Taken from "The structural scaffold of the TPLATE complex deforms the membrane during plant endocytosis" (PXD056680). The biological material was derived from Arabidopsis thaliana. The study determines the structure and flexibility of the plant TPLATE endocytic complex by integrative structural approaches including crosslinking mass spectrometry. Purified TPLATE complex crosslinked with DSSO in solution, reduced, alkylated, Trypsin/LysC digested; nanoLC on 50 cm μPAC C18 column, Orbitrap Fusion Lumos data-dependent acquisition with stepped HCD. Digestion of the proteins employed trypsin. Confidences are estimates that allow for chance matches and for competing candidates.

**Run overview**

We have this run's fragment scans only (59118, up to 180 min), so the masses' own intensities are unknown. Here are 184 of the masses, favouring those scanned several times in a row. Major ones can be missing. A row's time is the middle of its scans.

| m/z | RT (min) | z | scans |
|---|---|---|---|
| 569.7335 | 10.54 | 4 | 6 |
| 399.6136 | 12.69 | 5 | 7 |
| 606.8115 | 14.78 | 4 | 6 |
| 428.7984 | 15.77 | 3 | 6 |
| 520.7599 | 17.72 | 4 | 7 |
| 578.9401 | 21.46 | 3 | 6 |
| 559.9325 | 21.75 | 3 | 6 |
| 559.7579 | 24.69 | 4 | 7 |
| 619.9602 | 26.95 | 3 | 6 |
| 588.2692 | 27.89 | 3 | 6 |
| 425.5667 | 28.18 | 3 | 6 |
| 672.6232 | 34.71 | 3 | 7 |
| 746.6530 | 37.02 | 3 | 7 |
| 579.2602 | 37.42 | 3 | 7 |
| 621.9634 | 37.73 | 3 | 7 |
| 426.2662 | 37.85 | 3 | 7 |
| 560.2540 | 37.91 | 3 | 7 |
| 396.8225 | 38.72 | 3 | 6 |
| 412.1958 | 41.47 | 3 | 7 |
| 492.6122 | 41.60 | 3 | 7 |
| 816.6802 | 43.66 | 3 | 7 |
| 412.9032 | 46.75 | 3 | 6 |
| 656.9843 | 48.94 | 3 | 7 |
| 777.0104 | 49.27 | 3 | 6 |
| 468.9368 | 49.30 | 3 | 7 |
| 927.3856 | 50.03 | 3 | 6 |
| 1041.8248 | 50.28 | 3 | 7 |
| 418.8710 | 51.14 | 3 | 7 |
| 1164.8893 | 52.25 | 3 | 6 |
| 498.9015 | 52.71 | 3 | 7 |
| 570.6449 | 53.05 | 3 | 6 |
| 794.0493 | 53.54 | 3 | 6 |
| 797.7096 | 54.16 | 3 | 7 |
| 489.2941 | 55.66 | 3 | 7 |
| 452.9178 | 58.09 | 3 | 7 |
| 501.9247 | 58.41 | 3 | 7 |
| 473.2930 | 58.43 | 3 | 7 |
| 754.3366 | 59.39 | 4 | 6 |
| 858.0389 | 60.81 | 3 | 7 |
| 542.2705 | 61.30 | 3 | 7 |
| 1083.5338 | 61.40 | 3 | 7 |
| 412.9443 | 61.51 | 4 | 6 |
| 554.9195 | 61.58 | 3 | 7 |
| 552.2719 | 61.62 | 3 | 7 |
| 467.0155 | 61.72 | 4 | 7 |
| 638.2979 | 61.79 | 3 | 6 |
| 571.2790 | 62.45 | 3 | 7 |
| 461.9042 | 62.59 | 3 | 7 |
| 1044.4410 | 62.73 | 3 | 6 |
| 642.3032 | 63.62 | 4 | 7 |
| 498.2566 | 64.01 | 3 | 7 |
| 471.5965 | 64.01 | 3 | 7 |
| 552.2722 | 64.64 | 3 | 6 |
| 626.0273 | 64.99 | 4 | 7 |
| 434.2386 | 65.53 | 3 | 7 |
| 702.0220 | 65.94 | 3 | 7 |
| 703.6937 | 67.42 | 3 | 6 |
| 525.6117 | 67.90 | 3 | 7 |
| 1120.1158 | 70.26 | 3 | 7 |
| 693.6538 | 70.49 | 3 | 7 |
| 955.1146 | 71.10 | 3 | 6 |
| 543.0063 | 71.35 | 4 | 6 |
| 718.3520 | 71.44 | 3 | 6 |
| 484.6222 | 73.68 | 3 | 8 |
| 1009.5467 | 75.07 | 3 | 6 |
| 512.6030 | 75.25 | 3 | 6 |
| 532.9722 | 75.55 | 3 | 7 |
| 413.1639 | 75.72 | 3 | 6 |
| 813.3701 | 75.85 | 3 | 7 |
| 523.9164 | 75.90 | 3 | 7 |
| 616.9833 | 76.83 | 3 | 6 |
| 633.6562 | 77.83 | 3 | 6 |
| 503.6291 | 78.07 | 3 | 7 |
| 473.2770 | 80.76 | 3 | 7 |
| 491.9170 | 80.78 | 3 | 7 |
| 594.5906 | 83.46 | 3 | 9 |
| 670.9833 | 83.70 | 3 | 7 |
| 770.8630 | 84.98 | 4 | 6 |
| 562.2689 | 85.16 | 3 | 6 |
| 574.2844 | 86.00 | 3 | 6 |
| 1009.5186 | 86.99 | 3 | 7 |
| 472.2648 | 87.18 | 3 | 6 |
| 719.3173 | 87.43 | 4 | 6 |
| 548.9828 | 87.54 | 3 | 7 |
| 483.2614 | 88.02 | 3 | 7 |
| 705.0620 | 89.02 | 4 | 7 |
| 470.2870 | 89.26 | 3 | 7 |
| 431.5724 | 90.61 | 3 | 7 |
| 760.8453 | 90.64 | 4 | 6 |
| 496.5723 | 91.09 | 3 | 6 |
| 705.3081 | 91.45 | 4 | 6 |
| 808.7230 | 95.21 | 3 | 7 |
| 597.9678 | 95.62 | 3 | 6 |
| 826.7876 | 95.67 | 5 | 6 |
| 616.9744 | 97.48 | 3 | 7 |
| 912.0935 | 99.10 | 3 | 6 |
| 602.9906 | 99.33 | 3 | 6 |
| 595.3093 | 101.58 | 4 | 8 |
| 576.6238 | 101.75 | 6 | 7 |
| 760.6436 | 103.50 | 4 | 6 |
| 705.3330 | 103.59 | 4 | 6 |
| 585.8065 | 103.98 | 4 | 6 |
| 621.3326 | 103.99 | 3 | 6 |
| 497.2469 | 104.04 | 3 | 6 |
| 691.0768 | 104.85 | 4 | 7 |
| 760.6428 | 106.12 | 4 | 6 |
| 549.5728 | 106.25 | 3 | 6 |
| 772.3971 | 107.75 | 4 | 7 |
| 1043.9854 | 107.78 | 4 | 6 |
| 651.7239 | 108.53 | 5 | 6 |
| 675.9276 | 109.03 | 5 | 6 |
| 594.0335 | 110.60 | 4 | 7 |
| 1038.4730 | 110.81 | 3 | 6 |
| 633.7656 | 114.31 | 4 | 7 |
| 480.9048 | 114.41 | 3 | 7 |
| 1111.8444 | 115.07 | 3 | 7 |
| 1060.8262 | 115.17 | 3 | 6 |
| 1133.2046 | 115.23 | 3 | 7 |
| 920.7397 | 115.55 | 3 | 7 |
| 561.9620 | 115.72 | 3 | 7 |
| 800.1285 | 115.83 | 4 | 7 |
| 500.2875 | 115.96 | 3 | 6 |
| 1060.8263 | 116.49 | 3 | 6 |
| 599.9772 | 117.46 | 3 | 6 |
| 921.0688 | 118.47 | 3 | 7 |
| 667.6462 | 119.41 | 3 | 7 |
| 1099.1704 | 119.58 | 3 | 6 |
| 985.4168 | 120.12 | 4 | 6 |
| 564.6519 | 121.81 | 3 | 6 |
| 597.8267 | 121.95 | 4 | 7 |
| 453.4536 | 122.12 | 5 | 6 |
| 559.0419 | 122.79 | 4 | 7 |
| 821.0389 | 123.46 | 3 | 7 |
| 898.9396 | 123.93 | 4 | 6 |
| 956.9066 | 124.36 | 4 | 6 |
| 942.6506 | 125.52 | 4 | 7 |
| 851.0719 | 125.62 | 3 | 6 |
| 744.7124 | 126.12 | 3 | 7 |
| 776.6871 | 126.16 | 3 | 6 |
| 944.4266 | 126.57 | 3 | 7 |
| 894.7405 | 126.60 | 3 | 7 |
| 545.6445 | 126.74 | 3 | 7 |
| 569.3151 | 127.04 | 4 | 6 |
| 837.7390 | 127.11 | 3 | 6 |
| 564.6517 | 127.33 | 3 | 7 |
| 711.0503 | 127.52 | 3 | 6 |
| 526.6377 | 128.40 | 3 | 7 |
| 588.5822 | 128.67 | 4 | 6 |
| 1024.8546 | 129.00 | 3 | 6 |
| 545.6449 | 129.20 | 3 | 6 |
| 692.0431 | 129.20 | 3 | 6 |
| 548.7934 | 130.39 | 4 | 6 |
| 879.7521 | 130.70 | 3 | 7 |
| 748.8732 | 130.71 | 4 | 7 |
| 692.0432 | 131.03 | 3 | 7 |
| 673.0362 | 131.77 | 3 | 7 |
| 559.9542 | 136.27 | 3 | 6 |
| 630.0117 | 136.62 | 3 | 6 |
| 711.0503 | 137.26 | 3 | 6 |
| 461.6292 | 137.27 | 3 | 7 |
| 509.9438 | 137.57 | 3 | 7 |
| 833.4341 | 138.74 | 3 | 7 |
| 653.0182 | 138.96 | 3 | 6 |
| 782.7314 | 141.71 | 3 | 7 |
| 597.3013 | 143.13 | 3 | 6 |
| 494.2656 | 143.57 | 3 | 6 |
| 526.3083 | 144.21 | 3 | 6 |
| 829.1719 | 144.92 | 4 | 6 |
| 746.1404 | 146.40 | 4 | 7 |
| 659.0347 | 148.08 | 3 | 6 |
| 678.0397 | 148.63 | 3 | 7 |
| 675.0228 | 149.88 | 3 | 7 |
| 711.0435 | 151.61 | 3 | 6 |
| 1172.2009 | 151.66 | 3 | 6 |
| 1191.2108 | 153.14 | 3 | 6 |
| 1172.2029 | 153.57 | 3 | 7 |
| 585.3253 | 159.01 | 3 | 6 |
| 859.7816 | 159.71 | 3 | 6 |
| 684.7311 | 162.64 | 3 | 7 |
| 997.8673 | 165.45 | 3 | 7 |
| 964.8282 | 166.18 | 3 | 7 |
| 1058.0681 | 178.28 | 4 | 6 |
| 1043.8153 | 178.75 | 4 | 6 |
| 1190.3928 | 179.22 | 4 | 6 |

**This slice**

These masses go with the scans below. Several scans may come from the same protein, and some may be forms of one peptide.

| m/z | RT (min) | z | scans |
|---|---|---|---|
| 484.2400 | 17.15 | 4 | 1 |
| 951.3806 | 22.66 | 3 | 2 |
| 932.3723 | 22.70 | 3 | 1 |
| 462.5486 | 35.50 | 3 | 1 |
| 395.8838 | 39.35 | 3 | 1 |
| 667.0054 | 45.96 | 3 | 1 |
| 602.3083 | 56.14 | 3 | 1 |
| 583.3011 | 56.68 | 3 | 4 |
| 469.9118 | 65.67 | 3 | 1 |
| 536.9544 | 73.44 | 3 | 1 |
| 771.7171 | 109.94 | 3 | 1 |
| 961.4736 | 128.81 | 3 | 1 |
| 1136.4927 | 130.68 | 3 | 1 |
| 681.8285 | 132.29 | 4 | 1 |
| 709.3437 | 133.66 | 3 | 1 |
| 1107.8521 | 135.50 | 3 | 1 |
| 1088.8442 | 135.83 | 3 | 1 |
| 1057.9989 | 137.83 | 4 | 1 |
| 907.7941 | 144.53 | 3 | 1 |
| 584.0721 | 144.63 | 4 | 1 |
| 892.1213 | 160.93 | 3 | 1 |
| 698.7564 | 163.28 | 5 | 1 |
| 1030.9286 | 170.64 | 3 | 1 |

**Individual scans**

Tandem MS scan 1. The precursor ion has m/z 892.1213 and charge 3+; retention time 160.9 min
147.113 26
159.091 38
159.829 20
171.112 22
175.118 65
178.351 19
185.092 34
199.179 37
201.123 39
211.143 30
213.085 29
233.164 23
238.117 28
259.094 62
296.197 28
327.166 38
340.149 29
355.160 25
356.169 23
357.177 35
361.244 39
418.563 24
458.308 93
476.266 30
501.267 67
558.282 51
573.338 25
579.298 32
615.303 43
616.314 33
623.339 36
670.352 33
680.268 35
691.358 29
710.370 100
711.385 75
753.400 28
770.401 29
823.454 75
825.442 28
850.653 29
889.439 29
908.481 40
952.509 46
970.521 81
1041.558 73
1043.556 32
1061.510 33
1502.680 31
Explained peaks: 147.113 is y1, 361.244 is y3, 476.266 is y4, 623.339 is y5, 710.370 is y6, 823.454 is y7, 970.521 is y8, 1041.558 is y9, 201.123 is b2, 558.282 is b5, 1061.510 is b9, 952.509 is y8-H2O, 357.177 is internal EIN
Shortlist:
1. LSVEEINEFIGSDSLAFLSFDTLK | 90%

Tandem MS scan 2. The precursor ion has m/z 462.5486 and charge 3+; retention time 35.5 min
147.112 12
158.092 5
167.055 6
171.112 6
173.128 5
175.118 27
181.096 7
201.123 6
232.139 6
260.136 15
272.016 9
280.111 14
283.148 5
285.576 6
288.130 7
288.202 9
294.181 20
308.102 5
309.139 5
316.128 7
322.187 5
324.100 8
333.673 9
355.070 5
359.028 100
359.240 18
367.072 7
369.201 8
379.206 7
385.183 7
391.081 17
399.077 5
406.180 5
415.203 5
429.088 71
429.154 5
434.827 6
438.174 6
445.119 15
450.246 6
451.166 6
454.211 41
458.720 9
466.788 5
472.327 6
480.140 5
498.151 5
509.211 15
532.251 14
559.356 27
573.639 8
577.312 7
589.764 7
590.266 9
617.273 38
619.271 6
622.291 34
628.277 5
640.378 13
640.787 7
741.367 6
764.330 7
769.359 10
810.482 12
Explained peaks: 147.112 is y1, 294.181 is y2, 454.211 is y3, 617.273 is y4, 309.139 is y4 2+, 764.330 is y5, 322.187 is b3, 379.206 is b4, 450.246 is b5, 622.291 is b6, 769.359 is b7, 385.183 is b7 2+, 741.367 is a7, 438.174 is internal HGAD[+57.0215]
Shortlist:
1. LAHGAD[+57.0215]FYC[+57.0215]FK | 40%
2. [+57.0215]-LAHGADFYC[+57.0215]FK | 15%
3. LAH[+57.0215]GADFYC[+57.0215]FK | 15%
4. none of these | 30%

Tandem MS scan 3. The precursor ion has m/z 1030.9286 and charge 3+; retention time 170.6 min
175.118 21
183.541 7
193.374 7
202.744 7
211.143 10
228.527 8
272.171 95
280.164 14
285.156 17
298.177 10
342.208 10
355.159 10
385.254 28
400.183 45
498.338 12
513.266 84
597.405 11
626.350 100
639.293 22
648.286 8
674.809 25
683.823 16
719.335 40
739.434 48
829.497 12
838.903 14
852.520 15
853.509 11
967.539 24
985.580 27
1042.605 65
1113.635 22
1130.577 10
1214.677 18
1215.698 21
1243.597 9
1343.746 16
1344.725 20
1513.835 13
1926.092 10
Explained peaks: 175.118 is y1, 272.171 is y2, 385.254 is y3, 498.338 is y4, 597.405 is y5, 829.497 is y7, 985.580 is y9, 1042.605 is y10, 1113.635 is y11, 1214.677 is y12, 1343.746 is y13, 1513.835 is y15, 285.156 is b2, 400.183 is b3, 513.266 is b4, 626.350 is b5, 739.434 is b6, 852.520 is b7, 967.539 is b8, 211.143 is internal PL, 280.164 is internal VTP-H2O, 298.177 is internal VTP
Shortlist:
1. [+57.0215]-VQDLLLLDVTPLSLGLETAGGVMTVLIPR | 40%
2. none of these | 60%

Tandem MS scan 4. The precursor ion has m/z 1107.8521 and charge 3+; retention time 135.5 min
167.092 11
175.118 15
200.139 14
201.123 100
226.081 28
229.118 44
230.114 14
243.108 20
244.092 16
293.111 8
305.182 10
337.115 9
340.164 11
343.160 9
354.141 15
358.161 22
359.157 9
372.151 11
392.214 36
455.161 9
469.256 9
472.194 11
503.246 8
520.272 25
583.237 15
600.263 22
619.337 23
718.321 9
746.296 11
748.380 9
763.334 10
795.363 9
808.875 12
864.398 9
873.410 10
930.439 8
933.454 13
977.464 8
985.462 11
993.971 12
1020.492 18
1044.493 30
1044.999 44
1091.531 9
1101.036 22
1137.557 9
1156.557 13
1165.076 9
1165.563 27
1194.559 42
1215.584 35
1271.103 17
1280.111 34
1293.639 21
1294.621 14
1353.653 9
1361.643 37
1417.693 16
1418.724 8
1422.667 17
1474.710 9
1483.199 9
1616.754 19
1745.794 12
Explained peaks: 305.182 is y3, 392.214 is y4, 520.272 is y5, 619.337 is y6, 748.380 is y7, 933.454 is y9, 1020.492 is y10, 1194.559 is y12, 1293.639 is y13, 1422.667 is y14, 1616.754 is y15, 808.875 is y15 2+, 1745.794 is y16, 873.410 is y16 2+, 993.971 is y18 2+, 1044.493 is y19 2+, 1101.036 is y20 2+, 1165.076 is y21 2+, 1215.584 is y22 2+, 1280.111 is y23 2+, 1361.643 is y24 2+, 229.118 is b2, 358.161 is b3, 600.263 is b5, 763.334 is b6, 200.139 is y2-H2O, 503.246 is y5-NH3, 864.398 is y16-H2O 2+, 985.462 is y18-NH3 2+, 1156.557 is y21-NH3 2+, 1271.103 is y23-H2O 2+, 583.237 is b5-NH3, 746.296 is b6-NH3, 201.123 is a2, 226.081 is internal EN-H2O, 230.114 is internal TQ, 243.108 is internal NQ, 244.092 is internal EN, 293.111 is internal YE, 354.141 is internal ENQ-H2O, 359.157 is internal ETQ, 372.151 is internal ENQ, 1044.999 is y19 2+ iso1
Shortlist:
1. DIENQYETQITQIEH[+57.0215]EVSSSGQEVQSSAK | 85%
2. none of these | 15%

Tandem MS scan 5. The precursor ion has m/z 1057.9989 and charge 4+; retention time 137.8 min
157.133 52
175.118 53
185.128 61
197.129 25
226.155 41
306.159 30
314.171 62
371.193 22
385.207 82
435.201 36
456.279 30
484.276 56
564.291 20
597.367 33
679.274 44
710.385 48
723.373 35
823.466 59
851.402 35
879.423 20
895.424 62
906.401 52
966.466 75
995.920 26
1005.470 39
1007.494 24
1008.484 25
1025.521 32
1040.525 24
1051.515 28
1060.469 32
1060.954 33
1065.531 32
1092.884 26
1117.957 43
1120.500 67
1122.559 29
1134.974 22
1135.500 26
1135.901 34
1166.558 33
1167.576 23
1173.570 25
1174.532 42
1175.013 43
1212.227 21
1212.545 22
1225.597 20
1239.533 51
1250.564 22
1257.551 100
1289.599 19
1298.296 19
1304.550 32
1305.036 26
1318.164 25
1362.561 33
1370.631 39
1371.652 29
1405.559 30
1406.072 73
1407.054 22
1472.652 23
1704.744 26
Explained peaks: 175.118 is y1, 306.159 is y2, 435.201 is y3, 679.274 is y5, 906.401 is y7, 1005.470 is y8, 1120.500 is y9, 1257.551 is y10, 1370.631 is y11, 851.402 is y14 2+, 995.920 is y16 2+, 1060.469 is y17 2+, 1117.957 is y18 2+, 1304.550 is y21 2+, 1405.559 is y23 2+, 185.128 is b2, 314.171 is b3, 385.207 is b4, 484.276 is b5, 597.367 is b6, 1239.533 is y10-H2O, 157.133 is a2, 456.279 is a5, 226.155 is internal PK, 1406.072 is y23 2+ iso1
Shortlist:
1. ALEAVLPKPSTAQLSDMEIDEC[+57.0215]EETTLHDVNIEDEMR | 99%

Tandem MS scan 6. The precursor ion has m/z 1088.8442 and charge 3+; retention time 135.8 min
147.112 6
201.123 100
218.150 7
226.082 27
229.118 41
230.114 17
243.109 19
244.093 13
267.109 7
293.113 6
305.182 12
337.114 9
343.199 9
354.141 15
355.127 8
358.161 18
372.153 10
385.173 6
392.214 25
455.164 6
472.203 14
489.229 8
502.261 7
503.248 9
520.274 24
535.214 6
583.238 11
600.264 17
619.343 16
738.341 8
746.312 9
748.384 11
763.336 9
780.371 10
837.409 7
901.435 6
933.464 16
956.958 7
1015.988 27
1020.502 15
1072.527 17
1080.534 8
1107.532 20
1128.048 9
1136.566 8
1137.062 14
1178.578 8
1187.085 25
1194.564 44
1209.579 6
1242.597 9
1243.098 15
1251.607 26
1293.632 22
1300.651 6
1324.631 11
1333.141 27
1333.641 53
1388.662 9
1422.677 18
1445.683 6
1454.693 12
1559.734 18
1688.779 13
Against scan 4, this peptide measures about 57.02 Da lighter. Recurring here: scan 4's y5, y6, y7, y9, y10, y12, y13 and y14. Moved by the same mass, divided by the ion's charge: that scan's y15 to 1559.734, y15 2+ to 780.371, y16 to 1688.779, y19 2+ to 1015.988, y20 2+ to 1072.527.
Explained peaks: 147.112 is y1, 218.150 is y2, 305.182 is y3, 392.214 is y4, 520.274 is y5, 619.343 is y6, 748.384 is y7, 933.464 is y9, 1020.502 is y10, 1107.532 is y11, 1194.564 is y12, 1293.632 is y13, 1422.677 is y14, 1559.734 is y15, 780.371 is y15 2+, 1688.779 is y16, 901.435 is y17 2+, 1015.988 is y19 2+, 1072.527 is y20 2+, 1136.566 is y21 2+, 1187.085 is y22 2+, 1251.607 is y23 2+, 1333.141 is y24 2+, 229.118 is b2, 358.161 is b3, 472.203 is b4, 600.264 is b5, 763.336 is b6, 502.261 is y5-H2O, 503.248 is y5-NH3, 956.958 is y18-NH3 2+, 1128.048 is y21-NH3 2+, 1178.578 is y22-NH3 2+, 1242.597 is y23-H2O 2+, 1243.098 is y23-NH3 2+, 1324.631 is y24-NH3 2+, 1388.662 is y25-NH3 2+, 583.238 is b5-NH3, 201.123 is a2, 226.082 is internal EN-H2O, 230.114 is internal TQ, 243.109 is internal NQ, 244.093 is internal EN, 267.109 is internal EH, 293.113 is internal YE, 343.199 is internal TQI, 354.141 is internal ENQ-H2O, 372.153 is internal ENQ, 535.214 is internal ENQY, 1137.062 is y21 2+ iso1, 1333.641 is y24 2+ iso1
Shortlist:
1. DIENQYETQITQIEHEVSSSGQEVQSSAK | 99%

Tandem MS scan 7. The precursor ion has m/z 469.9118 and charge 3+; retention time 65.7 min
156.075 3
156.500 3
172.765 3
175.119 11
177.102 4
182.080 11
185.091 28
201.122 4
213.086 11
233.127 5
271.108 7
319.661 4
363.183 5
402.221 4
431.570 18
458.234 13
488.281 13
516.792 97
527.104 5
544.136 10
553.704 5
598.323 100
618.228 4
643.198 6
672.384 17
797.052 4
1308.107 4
Explained peaks: 175.119 is y1, 363.183 is y3, 672.384 is y6, 488.281 is y8 2+, 516.792 is y9 2+, 598.323 is y10 2+, 431.570 is y11 3+, 213.086 is b2, 185.091 is a2
Shortlist:
1. DPYGFRPLVMGR | 99%

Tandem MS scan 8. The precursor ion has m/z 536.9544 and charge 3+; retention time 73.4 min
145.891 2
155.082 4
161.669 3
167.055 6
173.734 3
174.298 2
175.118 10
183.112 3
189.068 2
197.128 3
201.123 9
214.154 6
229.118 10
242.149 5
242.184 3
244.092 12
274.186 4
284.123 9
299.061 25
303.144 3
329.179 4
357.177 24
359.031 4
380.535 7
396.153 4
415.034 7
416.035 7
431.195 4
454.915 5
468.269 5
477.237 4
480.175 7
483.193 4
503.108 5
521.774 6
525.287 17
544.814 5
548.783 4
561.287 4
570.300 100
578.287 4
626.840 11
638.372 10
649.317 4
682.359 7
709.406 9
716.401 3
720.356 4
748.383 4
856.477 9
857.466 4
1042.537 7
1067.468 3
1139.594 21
Explained peaks: 175.118 is y1, 274.186 is y2, 468.269 is y3, 525.287 is y4, 638.372 is y5, 709.406 is y6, 856.477 is y7, 1042.537 is y9, 521.774 is y9 2+, 1139.594 is y10, 570.300 is y10 2+, 626.840 is y11 2+, 748.383 is y13 2+, 229.118 is b2, 357.177 is b3, 682.359 is y12-NH3 2+, 201.123 is a2, 329.179 is a3, 155.082 is internal PG, 214.154 is internal QL-CO, 242.149 is internal QL, 244.092 is internal DQ, 284.123 is internal PGE, 431.195 is internal PGEF
Shortlist:
1. LDQLPGEFAIGH[+57.0215]VR | 90%

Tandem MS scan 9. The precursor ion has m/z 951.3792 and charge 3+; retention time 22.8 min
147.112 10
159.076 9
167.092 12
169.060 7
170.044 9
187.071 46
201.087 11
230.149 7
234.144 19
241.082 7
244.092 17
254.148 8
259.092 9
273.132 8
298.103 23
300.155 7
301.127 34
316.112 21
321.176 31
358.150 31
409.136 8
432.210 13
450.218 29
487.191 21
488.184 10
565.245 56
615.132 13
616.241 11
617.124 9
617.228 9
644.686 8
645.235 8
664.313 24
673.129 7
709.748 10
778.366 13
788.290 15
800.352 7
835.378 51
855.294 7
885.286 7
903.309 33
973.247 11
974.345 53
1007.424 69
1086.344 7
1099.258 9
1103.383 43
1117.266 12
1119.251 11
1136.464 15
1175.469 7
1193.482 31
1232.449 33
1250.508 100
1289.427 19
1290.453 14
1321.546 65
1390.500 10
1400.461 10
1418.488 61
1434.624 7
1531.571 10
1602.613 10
Explained peaks: 147.112 is y1, 234.144 is y2, 321.176 is y3, 450.218 is y4, 565.245 is y5, 664.313 is y6, 835.378 is y8, 1007.424 is y10, 1136.464 is y11, 1193.482 is y12, 1250.508 is y13, 1321.546 is y14, 1434.624 is y15, 358.150 is b2, 487.191 is b3, 616.241 is b4, 788.290 is b6, 903.309 is b7, 974.345 is b8, 1103.383 is b9, 645.235 is b11 2+, 1418.488 is b12, 709.748 is b12 2+, 1531.571 is b13, 1602.613 is b14, 432.210 is y4-H2O, 1175.469 is y12-H2O, 1390.500 is a12, 159.076 is internal EG-CO, 169.060 is internal EG-H2O, 187.071 is internal EG, 201.087 is internal AE, 241.082 is internal EE-H2O, 244.092 is internal GGE, 259.092 is internal EE, 298.103 is internal EEG-H2O, 300.155 is internal GEI, 316.112 is internal EEG
Shortlist:
1. [+57.0215]-YHEEGDDAEEGEIAGGEGDGNVDESSK | 35%
2. YH[+57.0215]EEGDDAEEGEIAGGEGDGNVDESSK | 30%
3. none of these | 35%

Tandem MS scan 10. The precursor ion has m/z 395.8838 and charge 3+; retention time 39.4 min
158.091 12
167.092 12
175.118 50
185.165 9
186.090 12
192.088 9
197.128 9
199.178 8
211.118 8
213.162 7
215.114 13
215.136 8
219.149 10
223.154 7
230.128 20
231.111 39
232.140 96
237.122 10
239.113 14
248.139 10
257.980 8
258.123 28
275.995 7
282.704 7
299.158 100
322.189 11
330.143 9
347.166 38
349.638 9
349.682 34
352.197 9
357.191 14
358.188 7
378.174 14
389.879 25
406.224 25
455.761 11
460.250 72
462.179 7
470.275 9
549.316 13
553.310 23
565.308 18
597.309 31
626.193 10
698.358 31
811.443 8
Explained peaks: 175.118 is y1, 232.140 is y2, 347.166 is y3, 460.250 is y4, 597.309 is y5, 299.158 is y5 2+, 698.358 is y6, 349.682 is y6 2+, 811.443 is y7, 406.224 is y7 2+, 455.761 is y8 2+, 158.091 is y1-NH3, 215.114 is y2-NH3, 330.143 is y3-NH3, 258.123 is b2-H2O, 357.191 is b3-H2O, 470.275 is b4-H2O, 248.139 is a2, 389.879 is precursor-H2O 3+, 211.118 is internal TH-CO, 239.113 is internal TH, 352.197 is internal LTH
Shortlist:
1. QFVLTHLDGR | 99%

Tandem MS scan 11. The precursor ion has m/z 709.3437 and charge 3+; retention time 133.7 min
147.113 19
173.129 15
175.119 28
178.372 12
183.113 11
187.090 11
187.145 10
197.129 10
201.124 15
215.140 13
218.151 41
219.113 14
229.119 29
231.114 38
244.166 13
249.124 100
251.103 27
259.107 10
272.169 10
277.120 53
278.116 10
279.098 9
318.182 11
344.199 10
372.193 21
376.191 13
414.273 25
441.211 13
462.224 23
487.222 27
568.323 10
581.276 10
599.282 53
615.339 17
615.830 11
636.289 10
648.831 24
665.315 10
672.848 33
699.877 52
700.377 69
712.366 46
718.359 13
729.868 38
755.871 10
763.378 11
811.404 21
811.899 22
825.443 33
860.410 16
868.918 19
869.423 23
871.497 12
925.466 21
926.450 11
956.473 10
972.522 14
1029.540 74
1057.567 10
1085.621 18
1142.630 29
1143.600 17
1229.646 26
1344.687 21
Explained peaks: 147.113 is y1, 218.151 is y2, 462.224 is y4, 599.282 is y5, 712.366 is y6, 825.443 is y7, 972.522 is y8, 1029.540 is y9, 1142.630 is y10, 1229.646 is y11, 615.339 is y11 2+, 1344.687 is y12, 672.848 is y12 2+, 729.868 is y13 2+, 811.404 is y14 2+, 868.918 is y15 2+, 925.466 is y16 2+, 277.120 is b2, 201.124 is y2-NH3, 581.276 is y5-H2O, 860.410 is y15-NH3 2+, 259.107 is b2-H2O, 372.193 is b3-H2O, 487.222 is b4-H2O, 249.124 is a2, 229.119 is internal LD, 251.103 is internal DY-CO, 278.116 is internal YN, 279.098 is internal DY, 318.182 is internal IGF, 376.191 is internal FLD, 811.899 is y14 2+ iso1, 869.423 is y15 2+ iso1
Shortlist:
1. EFLDYNN[+0.9840]SIGFIIHEDAK | 95%

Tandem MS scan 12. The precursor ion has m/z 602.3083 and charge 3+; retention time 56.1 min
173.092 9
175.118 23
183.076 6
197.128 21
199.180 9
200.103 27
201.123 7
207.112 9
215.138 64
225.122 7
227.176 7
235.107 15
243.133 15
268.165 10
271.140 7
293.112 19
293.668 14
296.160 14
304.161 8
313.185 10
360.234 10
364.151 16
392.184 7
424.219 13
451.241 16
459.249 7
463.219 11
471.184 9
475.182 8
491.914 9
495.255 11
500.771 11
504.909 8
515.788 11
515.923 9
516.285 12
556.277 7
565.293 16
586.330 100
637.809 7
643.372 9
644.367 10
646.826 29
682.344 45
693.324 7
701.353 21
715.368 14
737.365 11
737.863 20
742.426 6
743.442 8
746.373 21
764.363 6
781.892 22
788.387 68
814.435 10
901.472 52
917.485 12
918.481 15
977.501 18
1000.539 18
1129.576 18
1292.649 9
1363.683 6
Explained peaks: 175.118 is y1, 360.234 is y2, 586.330 is y4, 293.668 is y4 2+, 701.353 is y5, 788.387 is y6, 901.472 is y7, 451.241 is y7 2+, 1000.539 is y8, 500.771 is y8 2+, 1129.576 is y9, 565.293 is y9 2+, 1292.649 is y10, 646.826 is y10 2+, 1363.683 is y11, 682.344 is y11 2+, 746.373 is y12 2+, 781.892 is y13 2+, 243.133 is b2, 737.365 is y12-H2O 2+, 737.863 is y12-NH3 2+, 225.122 is b2-H2O, 296.160 is b3-H2O, 424.219 is b4-H2O, 495.255 is b5-H2O, 215.138 is a2, 200.103 is internal AQ, 201.123 is internal LS, 207.112 is internal AY-CO, 235.107 is internal AY, 271.140 is internal AQA, 293.112 is internal YE, 313.185 is internal LAQ, 364.151 is internal AYE, 463.219 is internal AYEV
Shortlist:
1. ELAQAYEVLSDPEK[+57.0215]R | 75%
2. ELAQAYEVLSDPE[+57.0215]KR | 15%

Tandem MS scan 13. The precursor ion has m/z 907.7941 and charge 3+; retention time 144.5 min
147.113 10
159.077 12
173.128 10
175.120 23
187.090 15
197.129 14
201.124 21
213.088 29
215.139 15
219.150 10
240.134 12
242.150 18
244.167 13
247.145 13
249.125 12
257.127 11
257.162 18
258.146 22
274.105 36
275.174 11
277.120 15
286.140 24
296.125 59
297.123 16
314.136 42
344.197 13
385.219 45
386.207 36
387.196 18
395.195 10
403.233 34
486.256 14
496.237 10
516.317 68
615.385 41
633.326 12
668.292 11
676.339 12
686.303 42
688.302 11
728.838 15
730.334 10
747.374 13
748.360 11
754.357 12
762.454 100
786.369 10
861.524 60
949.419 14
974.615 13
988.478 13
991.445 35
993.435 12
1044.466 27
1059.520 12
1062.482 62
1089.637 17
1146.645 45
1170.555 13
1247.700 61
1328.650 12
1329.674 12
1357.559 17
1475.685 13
Explained peaks: 147.113 is y1, 275.174 is y2, 403.233 is y3, 516.317 is y4, 615.385 is y5, 762.454 is y6, 861.524 is y7, 974.615 is y8, 1089.637 is y9, 1146.645 is y10, 1247.700 is y11, 215.139 is b2, 676.339 is b6, 747.374 is b7, 991.445 is b9, 1062.482 is b10, 257.162 is y2-H2O, 258.146 is y2-NH3, 385.219 is y3-H2O, 386.207 is y3-NH3, 197.129 is b2-H2O, 344.197 is b3-H2O, 730.334 is b7-NH3, 1044.466 is b10-H2O, 159.077 is internal TG, 173.128 is internal TV-CO, 201.124 is internal TV, 213.088 is internal PD, 219.150 is internal VF-CO, 242.150 is internal LQ, 247.145 is internal VF, 249.125 is internal TF, 257.127 is internal QQ, 274.105 is internal TGD, 277.120 is internal FE, 286.140 is internal GDI, 296.125 is internal PDT-H2O, 314.136 is internal PDT
Shortlist:
1. ITFEGQADEAPDTVTGDIVFVLQQK | 99%

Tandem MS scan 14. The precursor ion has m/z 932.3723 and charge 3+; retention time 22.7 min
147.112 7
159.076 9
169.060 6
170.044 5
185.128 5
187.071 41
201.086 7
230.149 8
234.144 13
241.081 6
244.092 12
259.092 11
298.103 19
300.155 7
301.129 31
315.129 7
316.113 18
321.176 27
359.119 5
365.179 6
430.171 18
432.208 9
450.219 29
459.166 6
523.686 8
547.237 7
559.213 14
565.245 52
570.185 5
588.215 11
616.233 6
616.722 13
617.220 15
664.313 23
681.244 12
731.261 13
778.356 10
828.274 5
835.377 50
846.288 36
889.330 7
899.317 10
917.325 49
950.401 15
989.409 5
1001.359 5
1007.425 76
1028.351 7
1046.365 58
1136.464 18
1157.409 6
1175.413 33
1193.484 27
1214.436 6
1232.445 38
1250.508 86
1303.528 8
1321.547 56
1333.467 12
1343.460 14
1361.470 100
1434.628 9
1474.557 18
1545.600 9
Explained peaks: 147.112 is y1, 234.144 is y2, 321.176 is y3, 450.219 is y4, 565.245 is y5, 664.313 is y6, 778.356 is y7, 835.377 is y8, 950.401 is y9, 1007.425 is y10, 1136.464 is y11, 1193.484 is y12, 1250.508 is y13, 1321.547 is y14, 1434.628 is y15, 301.129 is b2, 430.171 is b3, 559.213 is b4, 616.233 is b5, 731.261 is b6, 846.288 is b7, 917.325 is b8, 459.166 is b8 2+, 1046.365 is b9, 523.686 is b9 2+, 1175.413 is b10, 616.722 is b11 2+, 1361.470 is b12, 681.244 is b12 2+, 1474.557 is b13, 1545.600 is b14, 432.208 is y4-H2O, 547.237 is y5-H2O, 989.409 is y10-H2O, 1303.528 is y14-H2O, 828.274 is b7-H2O, 899.317 is b8-H2O, 1028.351 is b9-H2O, 1157.409 is b10-H2O, 1343.460 is b12-H2O, 889.330 is a8, 159.076 is internal EG-CO, 169.060 is internal EG-H2O, 185.128 is internal IA, 187.071 is internal EG, 201.086 is internal AE, 241.081 is internal EE-H2O, 244.092 is internal GGE, 259.092 is internal EE, 298.103 is internal EEG-H2O, 300.155 is internal GEI, 315.129 is internal AGGE, 316.113 is internal EEG, 359.119 is internal GDDA, 617.220 is b11 2+ iso1
Shortlist:
1. YHEEGDDAEEGEIAGGEGDGNVDESSK | 95%

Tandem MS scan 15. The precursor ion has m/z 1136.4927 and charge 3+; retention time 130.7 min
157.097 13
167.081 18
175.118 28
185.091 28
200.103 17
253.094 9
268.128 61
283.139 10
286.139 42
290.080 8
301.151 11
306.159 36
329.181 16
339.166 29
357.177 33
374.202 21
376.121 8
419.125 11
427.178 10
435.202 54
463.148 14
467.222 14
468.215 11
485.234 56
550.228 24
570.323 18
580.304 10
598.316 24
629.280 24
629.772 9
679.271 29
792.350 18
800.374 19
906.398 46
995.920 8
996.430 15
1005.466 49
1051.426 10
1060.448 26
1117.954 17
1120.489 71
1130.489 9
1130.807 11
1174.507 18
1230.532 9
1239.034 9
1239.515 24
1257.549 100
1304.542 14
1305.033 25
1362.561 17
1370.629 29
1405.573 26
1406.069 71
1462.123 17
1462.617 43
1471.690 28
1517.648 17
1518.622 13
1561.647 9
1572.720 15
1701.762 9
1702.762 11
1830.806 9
Against scan 5, the neutral mass is about 821.51 Da lighter. Shared peaks include that scan's y8, y9, y10, y11, y16 2+, y18 2+, y21 2+ and y23 2+.
Explained peaks: 175.118 is y1, 306.159 is y2, 435.202 is y3, 550.228 is y4, 679.271 is y5, 792.350 is y6, 906.398 is y7, 1005.466 is y8, 1120.489 is y9, 1257.549 is y10, 629.280 is y10 2+, 1370.629 is y11, 1471.690 is y12, 1572.720 is y13, 1701.762 is y14, 1830.806 is y15, 995.920 is y16 2+, 1117.954 is y18 2+, 1174.507 is y19 2+, 1239.034 is y20 2+, 1304.542 is y21 2+, 1405.573 is y23 2+, 1462.123 is y24 2+, 1561.647 is y26 2+, 185.091 is b2, 286.139 is b3, 357.177 is b4, 485.234 is b5, 598.316 is b6, 800.374 is b8, 1060.448 is b10, 1051.426 is y17-H2O 2+, 1517.648 is y25-NH3 2+, 167.081 is b2-H2O, 268.128 is b3-H2O, 339.166 is b4-H2O, 467.222 is b5-H2O, 468.215 is b5-NH3, 580.304 is b6-H2O, 157.097 is a2, 329.181 is a4, 570.323 is a6, 1130.489 is precursor-H2O 3+, 1130.807 is precursor-NH3 3+, 200.103 is internal AQ, 253.094 is internal HD, 283.139 is internal TAQ-H2O, 290.080 is internal EC[+57.0215], 301.151 is internal TAQ, 419.125 is internal EC[+57.0215]E, 463.148 is internal SDME, 996.430 is y16 2+ iso1, 1305.033 is y21 2+ iso1, 1406.069 is y23 2+ iso1, 1462.617 is y24 2+ iso1, 1702.762 is y14 iso1
Shortlist:
1. PSTAQLSDMEIDEC[+57.0215]EETTLHDVNIEDEMR | 99%

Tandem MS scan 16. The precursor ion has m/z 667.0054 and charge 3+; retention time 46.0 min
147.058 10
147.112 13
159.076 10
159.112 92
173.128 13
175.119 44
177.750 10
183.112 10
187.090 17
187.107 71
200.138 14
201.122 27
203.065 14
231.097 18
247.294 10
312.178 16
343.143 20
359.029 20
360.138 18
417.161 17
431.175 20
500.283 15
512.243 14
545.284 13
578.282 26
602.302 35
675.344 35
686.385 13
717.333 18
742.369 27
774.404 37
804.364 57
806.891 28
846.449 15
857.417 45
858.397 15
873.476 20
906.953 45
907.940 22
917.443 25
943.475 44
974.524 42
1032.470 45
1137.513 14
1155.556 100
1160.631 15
Explained peaks: 175.119 is y1, 500.283 is y4, 943.475 is y8, 1155.556 is y10, 578.282 is y10 2+, 742.369 is y13 2+, 806.891 is y14 2+, 857.417 is y15 2+, 906.953 is y16 2+, 187.107 is b2, 159.112 is a2, 173.128 is internal VT-CO, 183.112 is internal VT-H2O, 200.138 is internal AK, 201.122 is internal VT, 203.065 is internal N[+0.9840]S, 231.097 is internal TE, 360.138 is internal TEE, 431.175 is internal TEEA
Shortlist:
1. SVVTEEAKPN[+0.9840]SIENPIDR | 85%
2. none of these | 15%

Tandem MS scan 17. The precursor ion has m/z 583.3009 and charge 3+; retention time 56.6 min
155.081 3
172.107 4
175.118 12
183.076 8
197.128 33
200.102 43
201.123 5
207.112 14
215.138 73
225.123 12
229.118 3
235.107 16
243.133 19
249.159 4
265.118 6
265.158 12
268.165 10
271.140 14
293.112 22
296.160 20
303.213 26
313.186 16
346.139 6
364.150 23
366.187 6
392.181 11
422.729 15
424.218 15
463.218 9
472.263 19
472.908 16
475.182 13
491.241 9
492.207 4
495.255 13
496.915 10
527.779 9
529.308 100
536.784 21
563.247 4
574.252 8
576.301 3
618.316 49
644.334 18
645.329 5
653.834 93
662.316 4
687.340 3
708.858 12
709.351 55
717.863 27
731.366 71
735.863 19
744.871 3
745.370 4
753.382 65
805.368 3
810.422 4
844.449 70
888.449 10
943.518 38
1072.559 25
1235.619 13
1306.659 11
Explained peaks: 175.118 is y1, 303.213 is y2, 529.308 is y4, 265.158 is y4 2+, 644.334 is y5, 731.366 is y6, 366.187 is y6 2+, 844.449 is y7, 422.729 is y7 2+, 943.518 is y8, 472.263 is y8 2+, 1072.559 is y9, 536.784 is y9 2+, 1235.619 is y10, 618.316 is y10 2+, 1306.659 is y11, 653.834 is y11 2+, 717.863 is y12 2+, 753.382 is y13 2+, 243.133 is b2, 805.368 is b7, 527.779 is y9-H2O 2+, 708.858 is y12-H2O 2+, 709.351 is y12-NH3 2+, 744.871 is y13-NH3 2+, 225.123 is b2-H2O, 296.160 is b3-H2O, 424.218 is b4-H2O, 495.255 is b5-H2O, 215.138 is a2, 172.107 is internal AQ-CO, 200.102 is internal AQ, 201.123 is internal LS, 207.112 is internal AY-CO, 229.118 is internal EV, 235.107 is internal AY, 265.118 is internal YE-CO, 271.140 is internal AQA, 293.112 is internal YE, 313.186 is internal LAQ, 346.139 is internal AYE-H2O, 364.150 is internal AYE, 392.181 is internal YEV, 463.218 is internal AYEV, 492.207 is internal QAYE, 745.370 is y13-NH3 2+ iso1
Shortlist:
1. ELAQAYEVLSDPEKR | 99%

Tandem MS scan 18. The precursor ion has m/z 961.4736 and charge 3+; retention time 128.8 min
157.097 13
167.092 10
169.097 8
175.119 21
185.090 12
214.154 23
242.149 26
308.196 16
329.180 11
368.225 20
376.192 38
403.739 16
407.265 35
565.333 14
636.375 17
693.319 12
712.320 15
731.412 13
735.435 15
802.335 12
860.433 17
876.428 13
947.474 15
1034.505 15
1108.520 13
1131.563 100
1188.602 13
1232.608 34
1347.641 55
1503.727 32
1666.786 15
Explained peaks: 175.119 is y1, 376.192 is y3, 731.412 is y6, 860.433 is y7, 947.474 is y8, 1034.505 is y9, 1131.563 is y10, 1232.608 is y11, 1347.641 is y12, 1503.727 is y14, 1666.786 is y15, 242.149 is b2, 329.180 is b3, 636.375 is b6, 735.435 is b7, 214.154 is a2, 157.097 is internal GV, 185.090 is internal SP, 308.196 is internal PPI, 407.265 is internal PPIV, 565.333 is internal PPIVAS
Shortlist:
1. [+57.0215]-IASPPIVASC[+57.0215]YYGVDTPSSEELISNR | 35%
2. none of these | 65%

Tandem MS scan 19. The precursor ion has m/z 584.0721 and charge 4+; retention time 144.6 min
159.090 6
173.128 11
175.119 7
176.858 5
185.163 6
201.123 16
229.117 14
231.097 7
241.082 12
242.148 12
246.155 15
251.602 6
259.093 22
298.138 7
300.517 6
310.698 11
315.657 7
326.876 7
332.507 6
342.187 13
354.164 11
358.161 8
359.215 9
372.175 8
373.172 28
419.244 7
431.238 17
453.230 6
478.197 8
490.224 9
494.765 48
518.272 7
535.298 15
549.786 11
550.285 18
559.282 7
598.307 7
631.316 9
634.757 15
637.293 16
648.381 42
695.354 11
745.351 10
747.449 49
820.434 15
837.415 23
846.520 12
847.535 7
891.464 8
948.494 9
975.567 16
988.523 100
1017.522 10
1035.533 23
Explained peaks: 431.238 is y3, 820.434 is y6, 891.464 is y7, 988.523 is y8, 494.765 is y8 2+, 535.298 is b5, 648.381 is b6, 747.449 is b7, 846.520 is b8, 975.567 is b9, 549.786 is y9-H2O 2+, 550.285 is y9-NH3 2+, 518.272 is b5-NH3, 201.123 is internal VE-CO, 229.117 is internal VE, 231.097 is internal EE-CO, 241.082 is internal EE-H2O, 242.148 is internal LQ, 259.093 is internal EE, 298.138 is internal PAE, 354.164 is internal EEL-H2O, 358.161 is internal VEE, 372.175 is internal EEL, 695.354 is internal PAEFLH
Shortlist:
1. VNLHALVVEELQPAEFLHFK | 90%

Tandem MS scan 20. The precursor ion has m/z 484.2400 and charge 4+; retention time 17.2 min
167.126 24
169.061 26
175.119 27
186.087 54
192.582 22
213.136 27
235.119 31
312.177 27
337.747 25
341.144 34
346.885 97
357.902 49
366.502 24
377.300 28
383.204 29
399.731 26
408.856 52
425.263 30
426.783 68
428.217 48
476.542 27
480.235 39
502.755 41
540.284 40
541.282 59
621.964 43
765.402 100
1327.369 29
Explained peaks: 175.119 is y1, 312.177 is y2, 425.263 is y3, 213.136 is y3 2+, 540.284 is y4, 765.402 is y6, 383.204 is y6 2+, 186.087 is b2, 169.061 is b2-NH3, 341.144 is internal NEP
Shortlist:
1. ANEPHLQHNQPQDLHR | 90%

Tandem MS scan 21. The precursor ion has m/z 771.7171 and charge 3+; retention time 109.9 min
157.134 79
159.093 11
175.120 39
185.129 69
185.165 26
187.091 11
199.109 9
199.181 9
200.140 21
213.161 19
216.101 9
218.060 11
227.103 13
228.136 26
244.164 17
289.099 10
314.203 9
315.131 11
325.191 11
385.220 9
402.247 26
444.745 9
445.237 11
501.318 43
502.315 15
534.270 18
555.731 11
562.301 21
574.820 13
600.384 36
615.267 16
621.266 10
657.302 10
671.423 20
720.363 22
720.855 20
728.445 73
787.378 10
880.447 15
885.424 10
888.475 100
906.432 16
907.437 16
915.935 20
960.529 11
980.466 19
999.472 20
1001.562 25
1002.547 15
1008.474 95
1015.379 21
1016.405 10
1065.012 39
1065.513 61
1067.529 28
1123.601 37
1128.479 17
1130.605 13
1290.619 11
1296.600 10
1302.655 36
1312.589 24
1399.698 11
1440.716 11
Explained peaks: 175.120 is y1, 402.247 is y3, 501.318 is y4, 600.384 is y5, 671.423 is y6, 728.445 is y7, 888.475 is y8, 444.745 is y8 2+, 1001.562 is y9, 1130.605 is y10, 1302.655 is y12, 720.363 is y13 2+, 1008.474 is y18 2+, 1065.012 is y19 2+, 185.129 is b2, 1312.589 is b12, 385.220 is y3-NH3, 906.432 is y16-H2O 2+, 999.472 is y18-H2O 2+, 157.134 is a2, 200.140 is internal NI-CO, 218.060 is internal C[+57.0215]G, 228.136 is internal NI, 289.099 is internal C[+57.0215]GA, 315.131 is internal GEQ, 1065.513 is y19 2+ iso1
Shortlist:
1. ALIGEQFDHGDEIC[+57.0215]GAVVNIR | 99%

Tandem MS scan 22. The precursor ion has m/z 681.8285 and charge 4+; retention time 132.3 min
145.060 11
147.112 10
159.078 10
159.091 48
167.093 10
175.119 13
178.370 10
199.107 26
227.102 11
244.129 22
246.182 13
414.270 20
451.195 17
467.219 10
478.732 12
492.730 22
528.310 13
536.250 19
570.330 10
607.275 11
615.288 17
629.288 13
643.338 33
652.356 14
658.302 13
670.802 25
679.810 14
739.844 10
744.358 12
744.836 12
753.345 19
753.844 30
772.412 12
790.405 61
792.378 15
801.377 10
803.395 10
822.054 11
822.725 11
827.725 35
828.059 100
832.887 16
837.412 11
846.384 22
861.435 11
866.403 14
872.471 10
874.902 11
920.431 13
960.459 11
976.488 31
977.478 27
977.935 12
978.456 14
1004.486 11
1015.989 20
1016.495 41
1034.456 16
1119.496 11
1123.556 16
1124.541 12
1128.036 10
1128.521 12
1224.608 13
Explained peaks: 147.112 is y1, 246.182 is y2, 414.270 is y4, 528.310 is y5, 643.338 is y6, 790.405 is y7, 976.488 is y8, 1123.556 is y9, 1224.608 is y10, 1015.989 is y16 2+, 1128.036 is y18 2+, 827.725 is y20 3+, 145.060 is b2, 244.129 is b3, 801.377 is b14 2+, 874.902 is b15 2+, 451.195 is internal PESH, 159.091 is immonium W, 828.059 is y20 3+ iso1, 1016.495 is y16 2+ iso1
Shortlist:
1. SGVPESHPLEH[+57.0215]SWTFWFDNPAVK | 55%
2. SGVPESHPLE[+57.0215]HSWTFWFDNPAVK | 10%
3. SGVPESH[+57.0215]PLEHSWTFWFDNPAVK | 5%
4. none of these | 30%

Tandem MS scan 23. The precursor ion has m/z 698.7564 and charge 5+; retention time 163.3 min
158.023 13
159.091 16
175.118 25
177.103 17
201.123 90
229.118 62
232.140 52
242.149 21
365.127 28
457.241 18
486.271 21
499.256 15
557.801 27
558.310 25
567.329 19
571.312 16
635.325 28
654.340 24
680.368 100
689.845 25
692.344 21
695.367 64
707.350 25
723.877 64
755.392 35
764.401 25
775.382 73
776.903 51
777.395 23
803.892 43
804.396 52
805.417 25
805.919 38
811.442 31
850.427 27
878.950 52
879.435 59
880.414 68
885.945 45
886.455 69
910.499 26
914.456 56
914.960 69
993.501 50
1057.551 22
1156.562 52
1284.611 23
Explained peaks: nothing assigned
Shortlist: not identified

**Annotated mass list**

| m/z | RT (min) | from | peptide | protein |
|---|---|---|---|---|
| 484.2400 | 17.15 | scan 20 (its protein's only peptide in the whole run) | ANEPHLQHNQPQDLHR | TAF4B (rests on one peptide) |
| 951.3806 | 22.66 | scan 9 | [+57.0215]-YHEEGDDAEEGEIAGGEGDGNVDESSK (only a guess) | EIF4E1, if the peptide is right |
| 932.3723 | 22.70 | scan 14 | YHEEGDDAEEGEIAGGEGDGNVDESSK | EIF4E1 |
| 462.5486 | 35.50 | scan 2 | LAHGAD[+57.0215]FYC[+57.0215]FK (only a guess) | EIF4E1, if the peptide is right |
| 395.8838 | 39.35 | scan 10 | QFVLTHLDGR | ATJ3 |
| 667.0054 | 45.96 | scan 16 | SVVTEEAKPN[+0.9840]SIENPIDR | EIF4E1 |
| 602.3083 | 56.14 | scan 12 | ELAQAYEVLSDPEK[+57.0215]R (site uncertain) | ATJ3 (or a close relative) |
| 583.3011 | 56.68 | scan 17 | ELAQAYEVLSDPEKR | ATJ3 (or a close relative) |
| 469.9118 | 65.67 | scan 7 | DPYGFRPLVMGR | ASE1 |
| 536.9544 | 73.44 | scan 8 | LDQLPGEFAIGH[+57.0215]VR | ASE1 |
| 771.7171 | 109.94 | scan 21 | ALIGEQFDHGDEIC[+57.0215]GAVVNIR | EIF4E1 |
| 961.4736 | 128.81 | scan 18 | [+57.0215]-IASPPIVASC[+57.0215]YYGVDTPSSEELISNR (only a guess) | ASE1, if the peptide is right |
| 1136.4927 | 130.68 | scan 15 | PSTAQLSDMEIDEC[+57.0215]EETTLHDVNIEDEMR | ATJ3 |
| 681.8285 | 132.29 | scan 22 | SGVPESHPLEH[+57.0215]SWTFWFDNPAVK (uncertain) | EIF4E1, if the peptide is right |
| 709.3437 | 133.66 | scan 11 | EFLDYNN[+0.9840]SIGFIIHEDAK | EIF4E1 |
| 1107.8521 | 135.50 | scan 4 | DIENQYETQITQIEH[+57.0215]EVSSSGQEVQSSAK | KRT9 of Homo sapiens (or a close relative), a contaminant |
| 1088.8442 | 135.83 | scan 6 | DIENQYETQITQIEHEVSSSGQEVQSSAK | KRT9 of Homo sapiens (or a close relative), a contaminant |
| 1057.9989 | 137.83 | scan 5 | ALEAVLPKPSTAQLSDMEIDEC[+57.0215]EETTLHDVNIEDEMR | ATJ3 |
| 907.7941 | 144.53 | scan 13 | ITFEGQADEAPDTVTGDIVFVLQQK | ATJ3 |
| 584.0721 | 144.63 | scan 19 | VNLHALVVEELQPAEFLHFK | SUS1 |
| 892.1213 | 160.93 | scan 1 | LSVEEINEFIGSDSLAFLSFDTLK | ASE1 |
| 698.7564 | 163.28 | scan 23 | unassigned | - |
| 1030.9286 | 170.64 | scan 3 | [+57.0215]-VQDLLLLDVTPLSLGLETAGGVMTVLIPR (only a guess) | HSP70-4, if the peptide is right |

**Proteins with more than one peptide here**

- Scans 1, 7 and 8: 3 peptides of Amidophosphoribosyltransferase 1, chloroplastic (ASE1, Q9SI61). These scans cover residues 150-163, 263-274 and 490-513 of its 566 residues. Scan 18 may belong here too.
- Scans 5, 10, 12, 13, 15 and 17: 5 peptides of Chaperone protein dnaJ 3 (ATJ3, Q94AW8). These scans cover residues 54-68, 236-260, 288-297 and 353-389 of its 420 residues. 1 of the peptides could also come from a close relative.
- Scans 11, 14, 16 and 21: 4 peptides of Eukaryotic translation initiation factor 4E-1 (EIF4E1, O23252). These scans cover residues 9-53, 158-178 and 206-223 of its 235 residues. Scans 2, 9 and 22 may belong here too.